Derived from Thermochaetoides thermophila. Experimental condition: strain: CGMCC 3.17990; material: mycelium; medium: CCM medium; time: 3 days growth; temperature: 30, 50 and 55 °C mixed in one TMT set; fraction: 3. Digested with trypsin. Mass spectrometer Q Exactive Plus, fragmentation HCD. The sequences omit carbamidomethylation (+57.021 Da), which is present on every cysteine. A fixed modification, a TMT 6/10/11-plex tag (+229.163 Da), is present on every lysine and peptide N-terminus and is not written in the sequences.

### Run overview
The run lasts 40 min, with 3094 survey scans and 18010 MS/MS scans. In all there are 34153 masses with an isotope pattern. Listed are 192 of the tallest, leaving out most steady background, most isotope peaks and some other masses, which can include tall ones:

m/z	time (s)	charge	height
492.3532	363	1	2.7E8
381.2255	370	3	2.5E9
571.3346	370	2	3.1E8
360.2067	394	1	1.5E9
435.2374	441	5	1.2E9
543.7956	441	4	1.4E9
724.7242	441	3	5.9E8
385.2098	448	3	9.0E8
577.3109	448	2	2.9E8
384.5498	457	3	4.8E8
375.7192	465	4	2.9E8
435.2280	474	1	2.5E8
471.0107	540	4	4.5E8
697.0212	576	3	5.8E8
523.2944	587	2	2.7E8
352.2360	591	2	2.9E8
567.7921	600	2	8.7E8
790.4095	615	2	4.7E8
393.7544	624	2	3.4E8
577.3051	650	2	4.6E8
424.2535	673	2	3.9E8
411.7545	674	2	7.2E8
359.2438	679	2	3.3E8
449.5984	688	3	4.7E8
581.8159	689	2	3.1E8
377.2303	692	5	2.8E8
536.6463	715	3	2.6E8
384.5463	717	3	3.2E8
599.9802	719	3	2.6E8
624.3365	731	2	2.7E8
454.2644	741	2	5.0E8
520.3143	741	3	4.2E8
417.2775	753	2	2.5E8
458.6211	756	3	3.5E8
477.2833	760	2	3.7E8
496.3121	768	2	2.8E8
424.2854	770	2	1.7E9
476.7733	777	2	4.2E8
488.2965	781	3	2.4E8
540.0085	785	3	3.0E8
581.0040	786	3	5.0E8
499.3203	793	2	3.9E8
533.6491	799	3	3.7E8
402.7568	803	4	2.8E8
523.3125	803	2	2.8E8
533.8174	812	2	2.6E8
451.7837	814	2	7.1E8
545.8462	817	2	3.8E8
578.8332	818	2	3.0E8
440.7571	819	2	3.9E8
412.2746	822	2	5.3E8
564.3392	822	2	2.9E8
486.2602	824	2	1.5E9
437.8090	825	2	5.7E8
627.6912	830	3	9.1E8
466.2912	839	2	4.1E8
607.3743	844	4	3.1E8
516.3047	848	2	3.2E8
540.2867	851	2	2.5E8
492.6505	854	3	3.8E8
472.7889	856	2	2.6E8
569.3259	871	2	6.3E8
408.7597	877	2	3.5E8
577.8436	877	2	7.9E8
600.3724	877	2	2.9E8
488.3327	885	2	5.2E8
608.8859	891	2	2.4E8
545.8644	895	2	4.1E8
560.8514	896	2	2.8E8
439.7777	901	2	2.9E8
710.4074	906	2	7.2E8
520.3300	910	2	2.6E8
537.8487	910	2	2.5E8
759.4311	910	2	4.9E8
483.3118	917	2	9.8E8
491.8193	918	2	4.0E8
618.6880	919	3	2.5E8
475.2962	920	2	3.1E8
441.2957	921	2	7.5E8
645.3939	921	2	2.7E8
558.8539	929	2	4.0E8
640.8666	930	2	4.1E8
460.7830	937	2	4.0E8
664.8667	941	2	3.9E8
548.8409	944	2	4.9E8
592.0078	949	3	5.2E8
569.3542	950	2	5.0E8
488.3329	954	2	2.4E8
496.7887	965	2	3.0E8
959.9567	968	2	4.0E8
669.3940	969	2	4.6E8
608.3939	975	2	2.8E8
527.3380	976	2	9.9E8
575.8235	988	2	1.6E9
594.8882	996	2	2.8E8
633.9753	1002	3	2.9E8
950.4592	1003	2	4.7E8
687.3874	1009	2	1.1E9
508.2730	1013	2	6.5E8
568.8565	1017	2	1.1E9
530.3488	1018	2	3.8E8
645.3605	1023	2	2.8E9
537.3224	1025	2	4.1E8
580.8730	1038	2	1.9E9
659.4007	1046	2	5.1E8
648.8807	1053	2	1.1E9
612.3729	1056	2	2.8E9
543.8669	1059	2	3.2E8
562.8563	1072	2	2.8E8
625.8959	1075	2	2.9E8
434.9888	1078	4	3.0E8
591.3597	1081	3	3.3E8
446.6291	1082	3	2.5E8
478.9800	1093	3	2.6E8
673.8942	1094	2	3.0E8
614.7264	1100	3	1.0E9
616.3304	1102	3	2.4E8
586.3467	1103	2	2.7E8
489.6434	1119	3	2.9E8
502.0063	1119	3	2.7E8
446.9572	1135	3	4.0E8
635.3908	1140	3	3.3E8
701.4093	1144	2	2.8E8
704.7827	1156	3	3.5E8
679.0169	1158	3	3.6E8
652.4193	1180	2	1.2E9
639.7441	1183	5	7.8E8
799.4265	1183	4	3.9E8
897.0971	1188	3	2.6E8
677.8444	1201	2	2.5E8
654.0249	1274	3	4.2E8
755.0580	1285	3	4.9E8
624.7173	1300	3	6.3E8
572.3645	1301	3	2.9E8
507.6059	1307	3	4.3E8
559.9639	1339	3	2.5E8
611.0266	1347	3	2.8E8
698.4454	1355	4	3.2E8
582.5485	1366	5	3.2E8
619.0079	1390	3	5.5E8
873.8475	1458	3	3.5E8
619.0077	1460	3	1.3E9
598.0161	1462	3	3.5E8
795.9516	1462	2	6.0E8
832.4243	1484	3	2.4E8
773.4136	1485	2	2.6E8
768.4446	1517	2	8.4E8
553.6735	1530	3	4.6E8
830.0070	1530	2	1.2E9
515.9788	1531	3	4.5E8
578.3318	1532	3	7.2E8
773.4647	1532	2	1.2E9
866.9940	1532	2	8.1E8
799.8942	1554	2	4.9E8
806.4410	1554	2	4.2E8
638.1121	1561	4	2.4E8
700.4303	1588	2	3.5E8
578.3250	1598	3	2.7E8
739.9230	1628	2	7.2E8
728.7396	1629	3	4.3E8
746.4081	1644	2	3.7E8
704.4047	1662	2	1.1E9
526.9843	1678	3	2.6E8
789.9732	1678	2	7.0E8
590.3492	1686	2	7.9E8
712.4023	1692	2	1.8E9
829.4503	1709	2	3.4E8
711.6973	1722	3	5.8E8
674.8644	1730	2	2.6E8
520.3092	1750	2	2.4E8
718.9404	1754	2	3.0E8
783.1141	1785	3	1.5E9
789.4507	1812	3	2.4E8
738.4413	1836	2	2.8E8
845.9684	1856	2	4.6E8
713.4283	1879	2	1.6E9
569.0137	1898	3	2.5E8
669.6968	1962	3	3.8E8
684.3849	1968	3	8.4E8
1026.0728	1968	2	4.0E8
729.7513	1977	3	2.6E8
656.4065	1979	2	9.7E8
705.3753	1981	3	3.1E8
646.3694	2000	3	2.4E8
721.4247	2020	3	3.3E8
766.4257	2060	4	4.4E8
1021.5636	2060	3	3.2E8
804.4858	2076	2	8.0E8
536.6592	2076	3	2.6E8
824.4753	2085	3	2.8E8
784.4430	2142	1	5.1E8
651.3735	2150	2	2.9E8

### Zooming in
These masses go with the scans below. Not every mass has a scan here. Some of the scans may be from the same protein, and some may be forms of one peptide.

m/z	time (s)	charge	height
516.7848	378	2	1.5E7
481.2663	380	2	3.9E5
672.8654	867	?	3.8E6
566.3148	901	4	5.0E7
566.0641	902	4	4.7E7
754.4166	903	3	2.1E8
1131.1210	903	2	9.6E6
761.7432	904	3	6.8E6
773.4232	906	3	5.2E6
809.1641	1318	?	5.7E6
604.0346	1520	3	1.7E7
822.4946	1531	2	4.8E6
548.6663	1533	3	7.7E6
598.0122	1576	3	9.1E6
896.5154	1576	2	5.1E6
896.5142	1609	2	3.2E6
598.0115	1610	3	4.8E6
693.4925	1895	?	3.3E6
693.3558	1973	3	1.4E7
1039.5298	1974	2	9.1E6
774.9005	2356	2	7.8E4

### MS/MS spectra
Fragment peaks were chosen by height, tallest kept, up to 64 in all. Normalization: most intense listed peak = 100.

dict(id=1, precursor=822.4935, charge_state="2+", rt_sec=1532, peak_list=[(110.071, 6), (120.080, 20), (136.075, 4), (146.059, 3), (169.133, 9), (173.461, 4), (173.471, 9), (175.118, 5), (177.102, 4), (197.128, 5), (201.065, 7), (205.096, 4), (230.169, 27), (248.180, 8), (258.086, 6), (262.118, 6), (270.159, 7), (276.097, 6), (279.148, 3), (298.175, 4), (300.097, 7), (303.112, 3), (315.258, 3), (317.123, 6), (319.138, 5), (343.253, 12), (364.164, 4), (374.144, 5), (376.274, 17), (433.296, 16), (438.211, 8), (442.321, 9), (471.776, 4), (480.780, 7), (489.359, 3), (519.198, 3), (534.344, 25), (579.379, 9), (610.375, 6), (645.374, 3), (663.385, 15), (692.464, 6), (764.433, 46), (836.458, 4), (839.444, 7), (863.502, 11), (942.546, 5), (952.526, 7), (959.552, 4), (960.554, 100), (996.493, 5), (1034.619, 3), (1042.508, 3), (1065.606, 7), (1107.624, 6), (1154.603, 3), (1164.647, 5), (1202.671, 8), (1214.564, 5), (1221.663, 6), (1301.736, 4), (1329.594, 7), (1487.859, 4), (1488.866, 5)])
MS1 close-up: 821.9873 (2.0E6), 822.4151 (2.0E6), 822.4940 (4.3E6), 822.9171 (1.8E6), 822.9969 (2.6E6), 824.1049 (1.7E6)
ID: LVHLINDSFK, 99%
Source protein: Amino-acid acetyltransferase, mitochondrial (CTHT_0032970, G0S5H4, Chaetomium thermophilum)
Peak assignments: 110.071 = H immonium | 120.080 = F immonium | 230.169 = intact tag | 315.258 = a1 | 343.253 = b1 | 376.274 = y1 | 442.321 = b2 | 579.379 = b3 | 610.375 = y3 | 692.464 = b4 | 839.444 = y5 | 952.526 = y6 | 1034.619 = b7 | 1065.606 = y7 | 1202.671 = y8 | 1301.736 = y9

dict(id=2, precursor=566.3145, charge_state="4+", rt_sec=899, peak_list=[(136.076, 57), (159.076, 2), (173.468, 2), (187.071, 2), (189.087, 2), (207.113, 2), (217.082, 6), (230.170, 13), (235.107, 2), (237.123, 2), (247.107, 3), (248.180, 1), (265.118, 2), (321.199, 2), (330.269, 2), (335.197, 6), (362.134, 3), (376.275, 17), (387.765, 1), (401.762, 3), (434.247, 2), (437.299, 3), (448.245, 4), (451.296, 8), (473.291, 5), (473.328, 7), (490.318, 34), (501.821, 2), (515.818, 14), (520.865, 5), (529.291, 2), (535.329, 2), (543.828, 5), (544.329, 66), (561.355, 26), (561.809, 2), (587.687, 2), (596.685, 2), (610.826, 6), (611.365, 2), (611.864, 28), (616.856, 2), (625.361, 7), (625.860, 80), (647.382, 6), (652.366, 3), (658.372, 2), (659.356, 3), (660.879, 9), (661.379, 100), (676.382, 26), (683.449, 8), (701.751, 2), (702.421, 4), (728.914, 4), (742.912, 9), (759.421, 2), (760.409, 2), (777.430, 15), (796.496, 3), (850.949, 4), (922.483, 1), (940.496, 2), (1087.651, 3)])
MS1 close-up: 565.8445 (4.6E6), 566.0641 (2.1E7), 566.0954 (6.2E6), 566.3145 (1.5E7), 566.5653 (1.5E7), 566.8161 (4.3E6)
ID: KSGAVEGYAYTDANK as its M+1 isotope, 99%
Source protein: Cytochrome c (CTHT_0002850, G0RZG2, Chaetomium thermophilum)
Peak assignments: 136.076 = Y immonium | 159.076 = int. EG-CO | 187.071 = int. EG | 189.087 = int. TD-CO | 207.113 = int. YA-CO | 217.082 = int. TD | 230.170 = intact tag | 235.107 = int. YA | 237.123 = int. YT-CO | 247.107 = int. YT-H2O | 265.118 = int. YT | 376.275 = y1 | 401.762 = b4++ | 451.296 = b5++ | 473.291 = y2-NH3 | 490.318 = y2 | 515.818 = b6++ | 544.329 = b7++ | 561.355 = y3 | 561.809 = p-NH3++++ | 616.856 = b8-H2O++ | 625.860 = b8++ | 658.372 = y4-H2O | 659.356 = y4-NH3 | 661.379 = b9++ | 676.382 = y4 | 742.912 = b10++ | 759.421 = y5-H2O | 760.409 = y5-NH3 | 777.430 = y5 | 850.949 = b12++ | 922.483 = y6-H2O | 940.496 = y6 | 1087.651 = b7

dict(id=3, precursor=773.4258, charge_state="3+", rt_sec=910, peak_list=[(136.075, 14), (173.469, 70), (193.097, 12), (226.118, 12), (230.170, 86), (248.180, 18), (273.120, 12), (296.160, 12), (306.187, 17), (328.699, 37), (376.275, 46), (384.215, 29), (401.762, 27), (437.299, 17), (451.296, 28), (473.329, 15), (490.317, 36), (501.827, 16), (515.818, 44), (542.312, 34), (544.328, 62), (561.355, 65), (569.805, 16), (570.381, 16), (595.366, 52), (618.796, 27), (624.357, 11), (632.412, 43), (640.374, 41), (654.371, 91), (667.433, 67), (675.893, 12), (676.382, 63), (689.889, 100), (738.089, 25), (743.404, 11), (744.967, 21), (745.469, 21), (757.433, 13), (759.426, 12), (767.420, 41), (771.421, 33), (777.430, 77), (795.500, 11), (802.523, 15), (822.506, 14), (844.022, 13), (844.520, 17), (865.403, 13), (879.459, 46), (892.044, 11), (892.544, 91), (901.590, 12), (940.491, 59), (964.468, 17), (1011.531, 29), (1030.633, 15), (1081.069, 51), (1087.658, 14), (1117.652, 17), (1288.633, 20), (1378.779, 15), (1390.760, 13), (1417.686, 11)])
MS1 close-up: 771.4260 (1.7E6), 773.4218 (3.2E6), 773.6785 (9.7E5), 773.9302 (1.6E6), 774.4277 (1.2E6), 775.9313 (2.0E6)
ID: unidentified

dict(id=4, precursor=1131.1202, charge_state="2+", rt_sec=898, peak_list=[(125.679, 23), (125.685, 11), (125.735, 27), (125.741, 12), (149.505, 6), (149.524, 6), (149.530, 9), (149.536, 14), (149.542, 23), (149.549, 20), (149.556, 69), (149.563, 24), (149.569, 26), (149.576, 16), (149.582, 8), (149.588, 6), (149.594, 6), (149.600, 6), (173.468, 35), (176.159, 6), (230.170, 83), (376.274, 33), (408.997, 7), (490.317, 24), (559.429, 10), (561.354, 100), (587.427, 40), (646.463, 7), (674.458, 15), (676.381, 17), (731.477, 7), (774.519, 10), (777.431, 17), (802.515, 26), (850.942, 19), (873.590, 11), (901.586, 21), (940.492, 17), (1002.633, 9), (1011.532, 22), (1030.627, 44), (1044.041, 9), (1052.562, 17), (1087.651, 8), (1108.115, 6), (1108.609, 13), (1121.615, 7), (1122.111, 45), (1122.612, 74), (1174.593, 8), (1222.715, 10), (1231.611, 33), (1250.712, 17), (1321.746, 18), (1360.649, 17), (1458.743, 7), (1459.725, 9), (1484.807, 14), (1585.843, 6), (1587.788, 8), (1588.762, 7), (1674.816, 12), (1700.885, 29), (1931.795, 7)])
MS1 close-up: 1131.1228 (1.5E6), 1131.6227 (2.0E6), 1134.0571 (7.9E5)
ID: KSGAVEGYAYTDANK, 99%
Source protein: Cytochrome c (CTHT_0002850, G0RZG2, Chaetomium thermophilum)
Peak assignments: 230.170 = intact tag | 376.274 = y1 | 490.317 = y2 | 559.429 = a1 | 561.354 = y3 | 587.427 = b1 | 646.463 = a2 | 674.458 = b2 | 676.381 = y4 | 731.477 = b3 | 774.519 = a4 | 777.431 = y5 | 802.515 = b4 | 850.942 = b12++ | 873.590 = a5 | 901.586 = b5 | 940.492 = y6 | 1002.633 = a6 | 1011.532 = y7 | 1030.627 = b6 | 1087.651 = b7 | 1122.111 = p-H2O++ | 1122.612 = p-NH3++ | 1174.593 = y8 | 1222.715 = a8 | 1231.611 = y9 | 1250.712 = b8 | 1321.746 = b9 | 1360.649 = y10 | 1459.725 = y11 | 1484.807 = b10 | 1587.788 = y13 | 1674.816 = y14 | 1700.885 = b12

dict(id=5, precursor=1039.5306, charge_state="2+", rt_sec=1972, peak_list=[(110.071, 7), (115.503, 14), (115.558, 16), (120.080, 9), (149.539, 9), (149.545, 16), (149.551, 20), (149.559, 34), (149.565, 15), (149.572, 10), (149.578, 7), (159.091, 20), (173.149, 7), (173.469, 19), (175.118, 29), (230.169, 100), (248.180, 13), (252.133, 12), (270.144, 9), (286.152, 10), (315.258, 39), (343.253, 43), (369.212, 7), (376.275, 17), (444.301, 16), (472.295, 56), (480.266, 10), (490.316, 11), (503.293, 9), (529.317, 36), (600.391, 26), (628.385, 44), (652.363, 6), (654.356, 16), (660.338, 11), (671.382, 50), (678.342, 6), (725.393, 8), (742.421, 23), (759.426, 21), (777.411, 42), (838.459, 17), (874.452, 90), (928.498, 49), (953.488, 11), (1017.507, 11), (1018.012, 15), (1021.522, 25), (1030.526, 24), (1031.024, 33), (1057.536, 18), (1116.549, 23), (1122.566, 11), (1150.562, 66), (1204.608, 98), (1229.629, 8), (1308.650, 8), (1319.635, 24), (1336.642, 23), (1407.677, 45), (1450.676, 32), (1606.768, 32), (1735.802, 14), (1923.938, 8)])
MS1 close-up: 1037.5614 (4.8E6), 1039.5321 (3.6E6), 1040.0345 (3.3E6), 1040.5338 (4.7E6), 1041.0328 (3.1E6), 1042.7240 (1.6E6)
ID: IEGVMDFEWAPATVQR, 99%
Source protein: Eukaryotic translation initiation factor 3 subunit B (PRT1, G0RXS6, Chaetomium thermophilum)
Peak assignments: 120.080 = F immonium | 159.091 = W immonium | 175.118 = y1 | 230.169 = intact tag | 252.133 = int. PAT-H2O | 270.144 = int. PAT | 286.152 = y2-NH3 | 315.258 = a1 | 343.253 = b1 | 369.212 = int. PATV | 444.301 = a2 | 472.295 = b2 | 503.293 = y4 | 529.317 = b3 | 600.391 = a4 | 628.385 = b4 | 654.356 = y6-NH3 | 671.382 = y6 | 725.393 = y7-NH3 | 742.421 = y7 | 759.426 = b5 | 874.452 = b6 | 928.498 = y8 | 1021.522 = b7 | 1030.526 = p-H2O++ | 1031.024 = p-NH3++ | 1057.536 = y9 | 1122.566 = a8 | 1150.562 = b8 | 1204.608 = y10 | 1308.650 = a9 | 1319.635 = y11 | 1336.642 = b9 | 1407.677 = b10 | 1450.676 = y12 | 1606.768 = y14 | 1735.802 = y15

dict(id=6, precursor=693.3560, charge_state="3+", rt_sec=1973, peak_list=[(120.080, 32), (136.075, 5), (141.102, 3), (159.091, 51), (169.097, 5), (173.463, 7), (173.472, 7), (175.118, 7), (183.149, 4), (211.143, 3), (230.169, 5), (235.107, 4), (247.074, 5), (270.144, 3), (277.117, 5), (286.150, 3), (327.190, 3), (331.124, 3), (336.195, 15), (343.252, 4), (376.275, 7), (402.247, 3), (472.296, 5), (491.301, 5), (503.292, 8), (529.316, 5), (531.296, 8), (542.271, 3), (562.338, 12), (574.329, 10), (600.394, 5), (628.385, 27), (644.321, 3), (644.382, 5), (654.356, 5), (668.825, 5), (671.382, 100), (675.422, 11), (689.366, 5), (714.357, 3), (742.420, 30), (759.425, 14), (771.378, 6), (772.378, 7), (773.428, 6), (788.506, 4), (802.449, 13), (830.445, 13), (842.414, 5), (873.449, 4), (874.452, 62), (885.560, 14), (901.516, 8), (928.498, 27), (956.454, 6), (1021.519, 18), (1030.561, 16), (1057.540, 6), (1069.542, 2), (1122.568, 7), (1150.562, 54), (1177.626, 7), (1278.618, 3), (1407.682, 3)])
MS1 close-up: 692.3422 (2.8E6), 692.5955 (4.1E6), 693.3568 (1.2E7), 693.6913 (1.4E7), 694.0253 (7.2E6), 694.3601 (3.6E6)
Same neutral mass as scan 5, at another charge and at about the same time. Recurring here: scan 5's b8, b10, y1, y4, y6, y7, y8 and y9.
ID: IEGVMDFEWAPATVQR, 99%
Source protein: Eukaryotic translation initiation factor 3 subunit B (PRT1, G0RXS6, Chaetomium thermophilum)
Peak assignments: 120.080 = F immonium | 141.102 = int. AP-CO | 159.091 = W immonium | 169.097 = int. AP | 175.118 = y1 | 230.169 = intact tag | 247.074 = int. MD | 270.144 = int. PAT | 277.117 = int. FE | 286.150 = y2-NH3 | 327.190 = y6-H2O++ | 336.195 = y6++ | 343.252 = b1 | 402.247 = y3 | 472.296 = b2 | 503.292 = y4 | 529.316 = b3 | 574.329 = y5 | 600.394 = a4 | 628.385 = b4 | 654.356 = y6-NH3 | 671.382 = y6 | 742.420 = y7 | 759.425 = b5 | 874.452 = b6 | 928.498 = y8 | 1021.519 = b7 | 1057.540 = y9 | 1122.568 = a8 | 1150.562 = b8 | 1407.682 = b10

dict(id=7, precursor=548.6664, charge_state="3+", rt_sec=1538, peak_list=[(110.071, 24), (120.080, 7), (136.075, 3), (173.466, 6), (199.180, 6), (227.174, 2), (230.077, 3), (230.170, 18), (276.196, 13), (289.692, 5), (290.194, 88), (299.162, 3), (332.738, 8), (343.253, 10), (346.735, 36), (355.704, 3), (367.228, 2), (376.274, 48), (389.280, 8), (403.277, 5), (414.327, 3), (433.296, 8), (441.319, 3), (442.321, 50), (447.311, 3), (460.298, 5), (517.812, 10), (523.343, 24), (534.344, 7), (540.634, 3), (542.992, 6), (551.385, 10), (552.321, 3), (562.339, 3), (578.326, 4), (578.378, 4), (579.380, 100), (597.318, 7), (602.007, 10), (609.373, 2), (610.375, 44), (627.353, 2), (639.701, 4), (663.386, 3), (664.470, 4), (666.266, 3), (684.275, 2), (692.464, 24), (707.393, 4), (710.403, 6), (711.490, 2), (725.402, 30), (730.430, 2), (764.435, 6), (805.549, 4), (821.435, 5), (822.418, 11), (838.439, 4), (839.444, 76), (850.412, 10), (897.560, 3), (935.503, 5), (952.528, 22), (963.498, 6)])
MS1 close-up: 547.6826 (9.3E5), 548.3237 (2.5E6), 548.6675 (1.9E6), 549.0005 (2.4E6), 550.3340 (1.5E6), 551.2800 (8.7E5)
The same neutral mass as scan 1, at another charge and at about the same time. The peaks in common include that scan's b1, b2, b3, b4, y1, y3, y5 and y6.
ID: LVHLINDSFK, 99%
Source protein: Amino-acid acetyltransferase, mitochondrial (CTHT_0032970, G0S5H4, Chaetomium thermophilum)
Peak assignments: 110.071 = H immonium | 120.080 = F immonium | 199.180 = int. LI-CO | 227.174 = int. LI | 230.077 = int. ND | 230.170 = intact tag | 290.194 = b3++ | 343.253 = b1 | 346.735 = b4++ | 376.274 = y1 | 403.277 = b5++ | 414.327 = a2 | 442.321 = b2 | 460.298 = b6++ | 517.812 = b7++ | 523.343 = y2 | 542.992 = p-NH3+++ | 551.385 = a3 | 552.321 = b8-H2O++ | 579.380 = b3 | 610.375 = y3 | 664.470 = a4 | 692.464 = b4 | 707.393 = y4-H2O | 725.402 = y4 | 805.549 = b5 | 821.435 = y5-H2O | 822.418 = y5-NH3 | 839.444 = y5 | 935.503 = y6-NH3 | 952.528 = y6

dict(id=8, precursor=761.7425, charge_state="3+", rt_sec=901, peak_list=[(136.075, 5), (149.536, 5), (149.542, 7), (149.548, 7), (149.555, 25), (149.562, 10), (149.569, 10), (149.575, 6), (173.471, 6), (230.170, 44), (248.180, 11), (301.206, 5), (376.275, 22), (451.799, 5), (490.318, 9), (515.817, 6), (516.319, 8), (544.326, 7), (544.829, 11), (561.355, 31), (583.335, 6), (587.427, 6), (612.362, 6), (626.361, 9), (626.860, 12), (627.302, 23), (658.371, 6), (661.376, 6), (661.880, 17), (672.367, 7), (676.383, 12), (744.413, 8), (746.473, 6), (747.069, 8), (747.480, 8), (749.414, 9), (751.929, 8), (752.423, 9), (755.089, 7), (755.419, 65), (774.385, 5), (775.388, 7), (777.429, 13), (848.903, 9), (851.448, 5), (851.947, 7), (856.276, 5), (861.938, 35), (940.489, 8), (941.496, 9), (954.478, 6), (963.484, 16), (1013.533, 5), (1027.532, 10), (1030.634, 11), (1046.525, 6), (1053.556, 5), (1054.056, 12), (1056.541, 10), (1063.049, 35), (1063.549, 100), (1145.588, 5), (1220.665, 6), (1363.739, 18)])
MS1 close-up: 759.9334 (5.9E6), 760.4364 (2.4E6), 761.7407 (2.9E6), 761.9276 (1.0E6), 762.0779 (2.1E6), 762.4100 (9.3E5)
ID: no peptide assigned

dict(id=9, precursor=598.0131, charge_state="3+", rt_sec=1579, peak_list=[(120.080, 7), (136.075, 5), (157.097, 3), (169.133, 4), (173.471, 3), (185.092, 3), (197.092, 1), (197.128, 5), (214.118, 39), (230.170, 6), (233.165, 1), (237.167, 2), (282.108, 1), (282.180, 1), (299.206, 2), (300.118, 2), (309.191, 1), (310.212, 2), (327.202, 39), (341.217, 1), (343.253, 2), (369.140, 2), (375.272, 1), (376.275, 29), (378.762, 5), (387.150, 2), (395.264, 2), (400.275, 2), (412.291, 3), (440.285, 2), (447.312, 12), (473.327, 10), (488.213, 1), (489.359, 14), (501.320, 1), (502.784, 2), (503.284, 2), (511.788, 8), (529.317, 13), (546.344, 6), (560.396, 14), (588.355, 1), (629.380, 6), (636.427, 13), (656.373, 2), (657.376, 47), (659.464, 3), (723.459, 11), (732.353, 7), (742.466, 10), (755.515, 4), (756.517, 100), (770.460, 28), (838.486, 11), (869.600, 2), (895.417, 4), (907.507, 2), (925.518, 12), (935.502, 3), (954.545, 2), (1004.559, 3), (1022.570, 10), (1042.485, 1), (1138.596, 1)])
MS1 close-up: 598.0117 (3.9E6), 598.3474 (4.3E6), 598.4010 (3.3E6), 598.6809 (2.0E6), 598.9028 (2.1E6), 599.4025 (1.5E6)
ID: LGEQLPSN[+0.9840]SFIK, 99%
Source protein: Phosphomannomutase (CTHT_0053830, G0SBJ8, Chaetomium thermophilum)
Peak assignments: 120.080 = F immonium | 157.097 = int. PS-CO | 185.092 = int. PS | 230.170 = intact tag | 282.108 = int. PSN[+0.9840]-H2O | 300.118 = int. PSN[+0.9840] | 343.253 = b1 | 376.275 = y1 | 387.150 = int. PSN[+0.9840]S | 400.275 = b2 | 489.359 = y2 | 501.320 = a3 | 502.784 = y7-H2O++ | 503.284 = y7-H2O++ isotope | 511.788 = y7++ | 529.317 = b3 | 629.380 = a4 | 636.427 = y3 | 657.376 = b4 | 723.459 = y4 | 742.466 = a5 | 770.460 = b5 | 838.486 = y5 | 907.507 = y6-H2O | 925.518 = y6 | 954.545 = b7 | 1004.559 = y7-H2O | 1022.570 = y7 | 1138.596 = b9-H2O

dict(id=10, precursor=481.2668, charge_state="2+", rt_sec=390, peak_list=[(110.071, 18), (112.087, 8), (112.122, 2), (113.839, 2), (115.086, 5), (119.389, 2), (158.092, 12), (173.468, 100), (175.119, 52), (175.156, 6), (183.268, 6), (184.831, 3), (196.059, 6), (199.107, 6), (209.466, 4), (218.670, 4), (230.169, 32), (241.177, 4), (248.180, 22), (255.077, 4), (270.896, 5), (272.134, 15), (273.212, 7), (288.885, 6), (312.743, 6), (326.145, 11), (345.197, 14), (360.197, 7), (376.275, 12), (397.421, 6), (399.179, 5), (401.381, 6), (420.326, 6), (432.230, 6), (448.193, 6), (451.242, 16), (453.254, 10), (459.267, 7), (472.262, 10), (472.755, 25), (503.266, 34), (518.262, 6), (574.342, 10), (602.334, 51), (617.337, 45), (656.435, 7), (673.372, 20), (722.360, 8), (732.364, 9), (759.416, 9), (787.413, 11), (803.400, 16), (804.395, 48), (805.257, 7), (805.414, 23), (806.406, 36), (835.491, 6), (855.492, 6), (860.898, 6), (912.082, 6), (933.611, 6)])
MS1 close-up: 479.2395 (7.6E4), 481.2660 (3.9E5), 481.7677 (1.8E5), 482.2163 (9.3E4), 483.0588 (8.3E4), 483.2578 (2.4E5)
ID: DSAVANR, 98%
Source protein: Vacuolar import and degradation protein 21 (CTHT_0071480, G0SFN4, Chaetomium thermophilum)
Peak assignments: 112.087 = R-NH3 immonium | 158.092 = y1-NH3 | 175.119 = y1 | 230.169 = intact tag | 272.134 = y2-NH3 | 345.197 = b1 | 360.197 = y3 | 432.230 = b2 | 459.267 = y4 | 472.262 = p-H2O++ | 472.755 = p-NH3++ | 503.266 = b3 | 574.342 = a4 | 602.334 = b4 | 617.337 = y6 | 673.372 = b5 | 759.416 = a6 | 787.413 = b6

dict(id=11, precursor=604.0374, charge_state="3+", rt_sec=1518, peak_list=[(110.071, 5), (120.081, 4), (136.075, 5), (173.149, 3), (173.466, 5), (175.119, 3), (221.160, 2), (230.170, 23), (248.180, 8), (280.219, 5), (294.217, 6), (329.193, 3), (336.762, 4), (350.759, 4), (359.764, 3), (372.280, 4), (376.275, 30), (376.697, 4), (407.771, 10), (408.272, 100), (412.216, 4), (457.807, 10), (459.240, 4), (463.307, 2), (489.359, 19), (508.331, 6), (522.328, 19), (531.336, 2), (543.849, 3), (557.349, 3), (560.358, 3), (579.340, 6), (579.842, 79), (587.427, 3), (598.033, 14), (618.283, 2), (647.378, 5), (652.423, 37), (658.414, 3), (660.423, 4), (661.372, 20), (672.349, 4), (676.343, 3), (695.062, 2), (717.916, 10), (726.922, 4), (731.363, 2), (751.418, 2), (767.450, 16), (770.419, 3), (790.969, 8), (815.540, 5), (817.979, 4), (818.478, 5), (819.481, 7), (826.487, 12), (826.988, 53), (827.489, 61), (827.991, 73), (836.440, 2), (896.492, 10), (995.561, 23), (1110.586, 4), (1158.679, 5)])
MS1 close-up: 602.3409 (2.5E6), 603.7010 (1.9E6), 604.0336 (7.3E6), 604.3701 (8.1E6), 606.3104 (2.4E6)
ID: KLDVEDYLK, 99%
Source protein: Amino-acid acetyltransferase, mitochondrial (CTHT_0032970, G0S5H4, Chaetomium thermophilum)
Peak assignments: 136.075 = Y immonium | 230.170 = intact tag | 294.217 = b1++ | 350.759 = b2++ | 376.275 = y1 | 408.272 = b3++ | 457.807 = b4++ | 489.359 = y2 | 522.328 = b5++ | 579.842 = b6++ | 587.427 = b1 | 598.033 = p-H2O+++ | 652.423 = y3 | 661.372 = b7++ | 717.916 = b8++ | 767.450 = y4 | 815.540 = b3 | 896.492 = y5 | 995.561 = y6 | 1110.586 = y7 | 1158.679 = b6

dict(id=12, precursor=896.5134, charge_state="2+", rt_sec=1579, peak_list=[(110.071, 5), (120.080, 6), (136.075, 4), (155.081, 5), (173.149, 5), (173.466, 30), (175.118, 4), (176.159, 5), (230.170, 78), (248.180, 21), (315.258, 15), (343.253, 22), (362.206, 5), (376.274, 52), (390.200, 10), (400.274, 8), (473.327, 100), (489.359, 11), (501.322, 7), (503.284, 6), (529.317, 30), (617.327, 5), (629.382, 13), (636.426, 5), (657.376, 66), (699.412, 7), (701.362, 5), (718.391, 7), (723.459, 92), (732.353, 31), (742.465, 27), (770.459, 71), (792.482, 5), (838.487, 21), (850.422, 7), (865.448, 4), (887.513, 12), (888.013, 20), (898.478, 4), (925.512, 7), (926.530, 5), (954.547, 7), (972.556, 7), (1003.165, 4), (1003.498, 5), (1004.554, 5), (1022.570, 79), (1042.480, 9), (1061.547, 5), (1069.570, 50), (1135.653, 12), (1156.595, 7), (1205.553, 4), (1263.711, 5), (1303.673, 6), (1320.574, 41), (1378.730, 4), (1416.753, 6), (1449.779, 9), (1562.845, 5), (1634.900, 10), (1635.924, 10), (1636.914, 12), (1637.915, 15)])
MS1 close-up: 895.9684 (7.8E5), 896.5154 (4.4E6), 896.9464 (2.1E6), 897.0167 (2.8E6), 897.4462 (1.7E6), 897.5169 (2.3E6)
The same neutral mass as scan 9, at another charge and at about the same time. Recurring here: that scan's b7, y1, y2, y3, y4, y5, y6 and y7.
ID: LGEQLPSN[+0.9840]SFIK, 99%
Source protein: Phosphomannomutase (CTHT_0053830, G0SBJ8, Chaetomium thermophilum)
Peak assignments: 120.080 = F immonium | 230.170 = intact tag | 315.258 = a1 | 343.253 = b1 | 376.274 = y1 | 400.274 = b2 | 489.359 = y2 | 501.322 = a3 | 529.317 = b3 | 629.382 = a4 | 636.426 = y3 | 657.376 = b4 | 723.459 = y4 | 742.465 = a5 | 770.459 = b5 | 838.487 = y5 | 887.513 = p-H2O++ | 888.013 = p-H2O++ isotope | 925.512 = y6 | 954.547 = b7 | 1004.554 = y7-H2O | 1022.570 = y7 | 1069.570 = b8 | 1135.653 = y8 | 1156.595 = b9 | 1263.711 = y9 | 1303.673 = b10 | 1416.753 = b11 | 1449.779 = y11

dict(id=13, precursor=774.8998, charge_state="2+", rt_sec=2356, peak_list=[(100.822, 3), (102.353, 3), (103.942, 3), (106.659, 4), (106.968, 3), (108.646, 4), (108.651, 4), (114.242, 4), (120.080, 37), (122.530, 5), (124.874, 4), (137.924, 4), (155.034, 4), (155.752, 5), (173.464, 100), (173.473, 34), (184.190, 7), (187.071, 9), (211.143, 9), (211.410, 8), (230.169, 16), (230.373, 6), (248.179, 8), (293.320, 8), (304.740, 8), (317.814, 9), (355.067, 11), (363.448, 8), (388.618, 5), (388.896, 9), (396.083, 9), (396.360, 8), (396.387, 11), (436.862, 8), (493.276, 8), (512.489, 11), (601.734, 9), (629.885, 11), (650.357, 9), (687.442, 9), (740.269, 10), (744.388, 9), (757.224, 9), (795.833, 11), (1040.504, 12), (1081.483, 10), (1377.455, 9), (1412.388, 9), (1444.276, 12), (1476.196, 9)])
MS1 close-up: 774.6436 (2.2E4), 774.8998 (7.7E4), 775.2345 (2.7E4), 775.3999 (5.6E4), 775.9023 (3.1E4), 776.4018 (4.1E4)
ID: no peptide assigned

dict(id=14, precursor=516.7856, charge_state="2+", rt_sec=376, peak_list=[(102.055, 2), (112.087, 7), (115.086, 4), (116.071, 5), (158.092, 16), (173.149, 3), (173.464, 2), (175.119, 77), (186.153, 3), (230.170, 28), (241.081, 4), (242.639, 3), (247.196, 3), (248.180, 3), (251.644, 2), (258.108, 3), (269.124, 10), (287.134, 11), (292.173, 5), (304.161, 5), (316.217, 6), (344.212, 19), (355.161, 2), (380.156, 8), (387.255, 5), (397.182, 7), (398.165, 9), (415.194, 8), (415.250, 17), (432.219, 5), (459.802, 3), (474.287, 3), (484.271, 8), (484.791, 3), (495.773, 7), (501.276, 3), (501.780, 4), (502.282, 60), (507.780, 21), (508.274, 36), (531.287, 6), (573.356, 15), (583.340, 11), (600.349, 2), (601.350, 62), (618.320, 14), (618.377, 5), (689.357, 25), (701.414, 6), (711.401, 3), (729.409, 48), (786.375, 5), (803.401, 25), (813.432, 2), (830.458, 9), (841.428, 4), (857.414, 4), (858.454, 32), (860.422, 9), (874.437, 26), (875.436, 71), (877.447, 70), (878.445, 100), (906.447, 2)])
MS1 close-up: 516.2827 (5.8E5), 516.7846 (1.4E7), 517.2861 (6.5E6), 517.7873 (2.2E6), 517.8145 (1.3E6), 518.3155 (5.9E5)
ID: NASVQER, 99%
Source protein: Phosphomannomutase (CTHT_0053830, G0SBJ8, Chaetomium thermophilum)
Peak assignments: 102.055 = E immonium | 112.087 = R-NH3 immonium | 158.092 = y1-NH3 | 175.119 = y1 | 230.170 = intact tag | 258.108 = int. QE | 287.134 = y2-NH3 | 304.161 = y2 | 316.217 = a1 | 344.212 = b1 | 387.255 = a2 | 415.194 = y3-NH3 | 415.250 = b2 | 432.219 = y3 | 474.287 = a3 | 484.271 = b3-H2O | 502.282 = b3 | 507.780 = p-H2O++ | 508.274 = p-NH3++ | 531.287 = y4 | 573.356 = a4 | 583.340 = b4-H2O | 601.350 = b4 | 618.320 = y5 | 689.357 = y6 | 701.414 = a5 | 711.401 = b5-H2O | 729.409 = b5 | 830.458 = a6 | 841.428 = b6-NH3 | 858.454 = b6

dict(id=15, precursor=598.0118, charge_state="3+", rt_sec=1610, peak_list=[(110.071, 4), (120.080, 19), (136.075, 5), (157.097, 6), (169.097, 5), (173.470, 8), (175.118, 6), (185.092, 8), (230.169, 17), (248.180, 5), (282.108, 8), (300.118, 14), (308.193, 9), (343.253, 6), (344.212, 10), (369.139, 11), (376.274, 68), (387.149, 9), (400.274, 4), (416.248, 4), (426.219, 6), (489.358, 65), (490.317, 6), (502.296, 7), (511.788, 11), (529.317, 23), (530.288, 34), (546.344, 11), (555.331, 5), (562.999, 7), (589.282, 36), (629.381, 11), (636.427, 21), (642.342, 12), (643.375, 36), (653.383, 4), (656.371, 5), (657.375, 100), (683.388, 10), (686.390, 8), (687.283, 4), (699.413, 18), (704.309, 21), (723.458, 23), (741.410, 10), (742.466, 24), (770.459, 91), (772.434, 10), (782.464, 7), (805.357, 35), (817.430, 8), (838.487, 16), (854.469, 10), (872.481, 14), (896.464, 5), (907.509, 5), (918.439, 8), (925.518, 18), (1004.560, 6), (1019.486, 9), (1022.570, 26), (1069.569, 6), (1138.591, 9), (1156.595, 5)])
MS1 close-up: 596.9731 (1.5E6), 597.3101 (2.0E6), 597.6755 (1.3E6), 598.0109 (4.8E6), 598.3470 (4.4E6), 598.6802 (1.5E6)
Same neutral mass as scan 12, at another charge. The peaks in common include that scan's b9, y1, y2, y3, y4, y5, y6 and y7.
ID: LGEQLPSN[+0.9840]SFIK, 99%
Source protein: Phosphomannomutase (CTHT_0053830, G0SBJ8, Chaetomium thermophilum)
Peak assignments: 120.080 = F immonium | 157.097 = int. PS-CO | 185.092 = int. PS | 230.169 = intact tag | 282.108 = int. PSN[+0.9840]-H2O | 300.118 = int. PSN[+0.9840] | 343.253 = b1 | 376.274 = y1 | 387.149 = int. PSN[+0.9840]S | 400.274 = b2 | 489.358 = y2 | 511.788 = y7++ | 529.317 = b3 | 629.381 = a4 | 636.427 = y3 | 657.375 = b4 | 723.458 = y4 | 742.466 = a5 | 770.459 = b5 | 838.487 = y5 | 907.509 = y6-H2O | 925.518 = y6 | 1004.560 = y7-H2O | 1022.570 = y7 | 1069.569 = b8 | 1138.591 = b9-H2O | 1156.595 = b9

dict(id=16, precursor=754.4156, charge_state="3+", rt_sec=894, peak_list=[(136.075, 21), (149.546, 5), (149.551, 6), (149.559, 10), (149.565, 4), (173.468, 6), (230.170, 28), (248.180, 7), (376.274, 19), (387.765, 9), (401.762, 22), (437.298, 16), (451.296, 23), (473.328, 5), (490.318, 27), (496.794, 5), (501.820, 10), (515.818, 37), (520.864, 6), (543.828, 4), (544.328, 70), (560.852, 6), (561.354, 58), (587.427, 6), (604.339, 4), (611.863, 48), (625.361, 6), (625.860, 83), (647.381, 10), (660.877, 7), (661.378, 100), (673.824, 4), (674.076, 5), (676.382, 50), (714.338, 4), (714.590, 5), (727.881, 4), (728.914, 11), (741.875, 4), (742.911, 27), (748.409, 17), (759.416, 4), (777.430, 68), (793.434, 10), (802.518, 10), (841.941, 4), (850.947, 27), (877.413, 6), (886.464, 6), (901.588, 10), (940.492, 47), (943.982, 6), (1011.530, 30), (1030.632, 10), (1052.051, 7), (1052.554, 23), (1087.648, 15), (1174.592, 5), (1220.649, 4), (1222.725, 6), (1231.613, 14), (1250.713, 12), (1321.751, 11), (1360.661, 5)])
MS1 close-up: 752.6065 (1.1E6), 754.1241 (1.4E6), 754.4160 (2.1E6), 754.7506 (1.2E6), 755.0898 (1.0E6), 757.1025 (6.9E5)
Same neutral mass as scan 4, at another charge and at about the same time. Recurring here: that scan's y3, y4, y5, y6, y7, y8, y9 and y10.
ID: KSGAVEGYAYTDANK, 99%
Source protein: Cytochrome c (CTHT_0002850, G0RZG2, Chaetomium thermophilum)
Peak assignments: 136.075 = Y immonium | 230.170 = intact tag | 376.274 = y1 | 401.762 = b4++ | 451.296 = b5++ | 490.318 = y2 | 515.818 = b6++ | 544.328 = b7++ | 561.354 = y3 | 587.427 = b1 | 625.860 = b8++ | 661.378 = b9++ | 676.382 = y4 | 742.911 = b10++ | 748.409 = p-H2O+++ | 759.416 = y5-H2O | 777.430 = y5 | 793.434 = b11++ | 802.518 = b4 | 841.941 = b12-H2O++ | 850.947 = b12++ | 886.464 = b13++ | 901.588 = b5 | 940.492 = y6 | 1011.530 = y7 | 1030.632 = b6 | 1087.648 = b7 | 1174.592 = y8 | 1222.725 = a8 | 1231.613 = y9 | 1250.713 = b8 | 1321.751 = b9 | 1360.661 = y10

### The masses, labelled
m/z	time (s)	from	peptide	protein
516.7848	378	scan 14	NASVQER	Phosphomannomutase (G0SBJ8)
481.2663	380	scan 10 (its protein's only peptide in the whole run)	DSAVANR	Vacuolar import and degradation protein 21 (G0SFN4) (rests on one peptide)
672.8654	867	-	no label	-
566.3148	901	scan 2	KSGAVEGYAYTDANK as its M+1 isotope	Cytochrome c (G0RZG2)
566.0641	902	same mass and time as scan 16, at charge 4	KSGAVEGYAYTDANK	Cytochrome c (G0RZG2)
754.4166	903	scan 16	KSGAVEGYAYTDANK	Cytochrome c (G0RZG2)
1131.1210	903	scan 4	KSGAVEGYAYTDANK	Cytochrome c (G0RZG2)
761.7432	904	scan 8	no label	-
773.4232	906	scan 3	no label	-
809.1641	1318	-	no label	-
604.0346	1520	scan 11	KLDVEDYLK	Amino-acid acetyltransferase, mitochondrial (G0S5H4)
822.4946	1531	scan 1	LVHLINDSFK	Amino-acid acetyltransferase, mitochondrial (G0S5H4)
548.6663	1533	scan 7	LVHLINDSFK	Amino-acid acetyltransferase, mitochondrial (G0S5H4)
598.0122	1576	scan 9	LGEQLPSN[+0.9840]SFIK	Phosphomannomutase (G0SBJ8)
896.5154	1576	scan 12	LGEQLPSN[+0.9840]SFIK	Phosphomannomutase (G0SBJ8)
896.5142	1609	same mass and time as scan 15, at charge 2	LGEQLPSN[+0.9840]SFIK	Phosphomannomutase (G0SBJ8)
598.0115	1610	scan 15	LGEQLPSN[+0.9840]SFIK	Phosphomannomutase (G0SBJ8)
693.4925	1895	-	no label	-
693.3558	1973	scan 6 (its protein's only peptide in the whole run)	IEGVMDFEWAPATVQR	PRT1 (rests on one peptide)
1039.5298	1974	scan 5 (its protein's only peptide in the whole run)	IEGVMDFEWAPATVQR	PRT1 (rests on one peptide)
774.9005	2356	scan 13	no label	-

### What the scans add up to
- Scans 1, 7 and 11: 2 peptides of Amino-acid acetyltransferase, mitochondrial (CTHT_0032970, G0S5H4, Chaetomium thermophilum). These scans cover residues 459-468 and 470-478 of its 621 residues.
- Scans 9, 12, 14 and 15: 2 peptides of Phosphomannomutase (CTHT_0053830, G0SBJ8, Chaetomium thermophilum). These scans cover residues 90-101 and 147-153 of its 266 residues.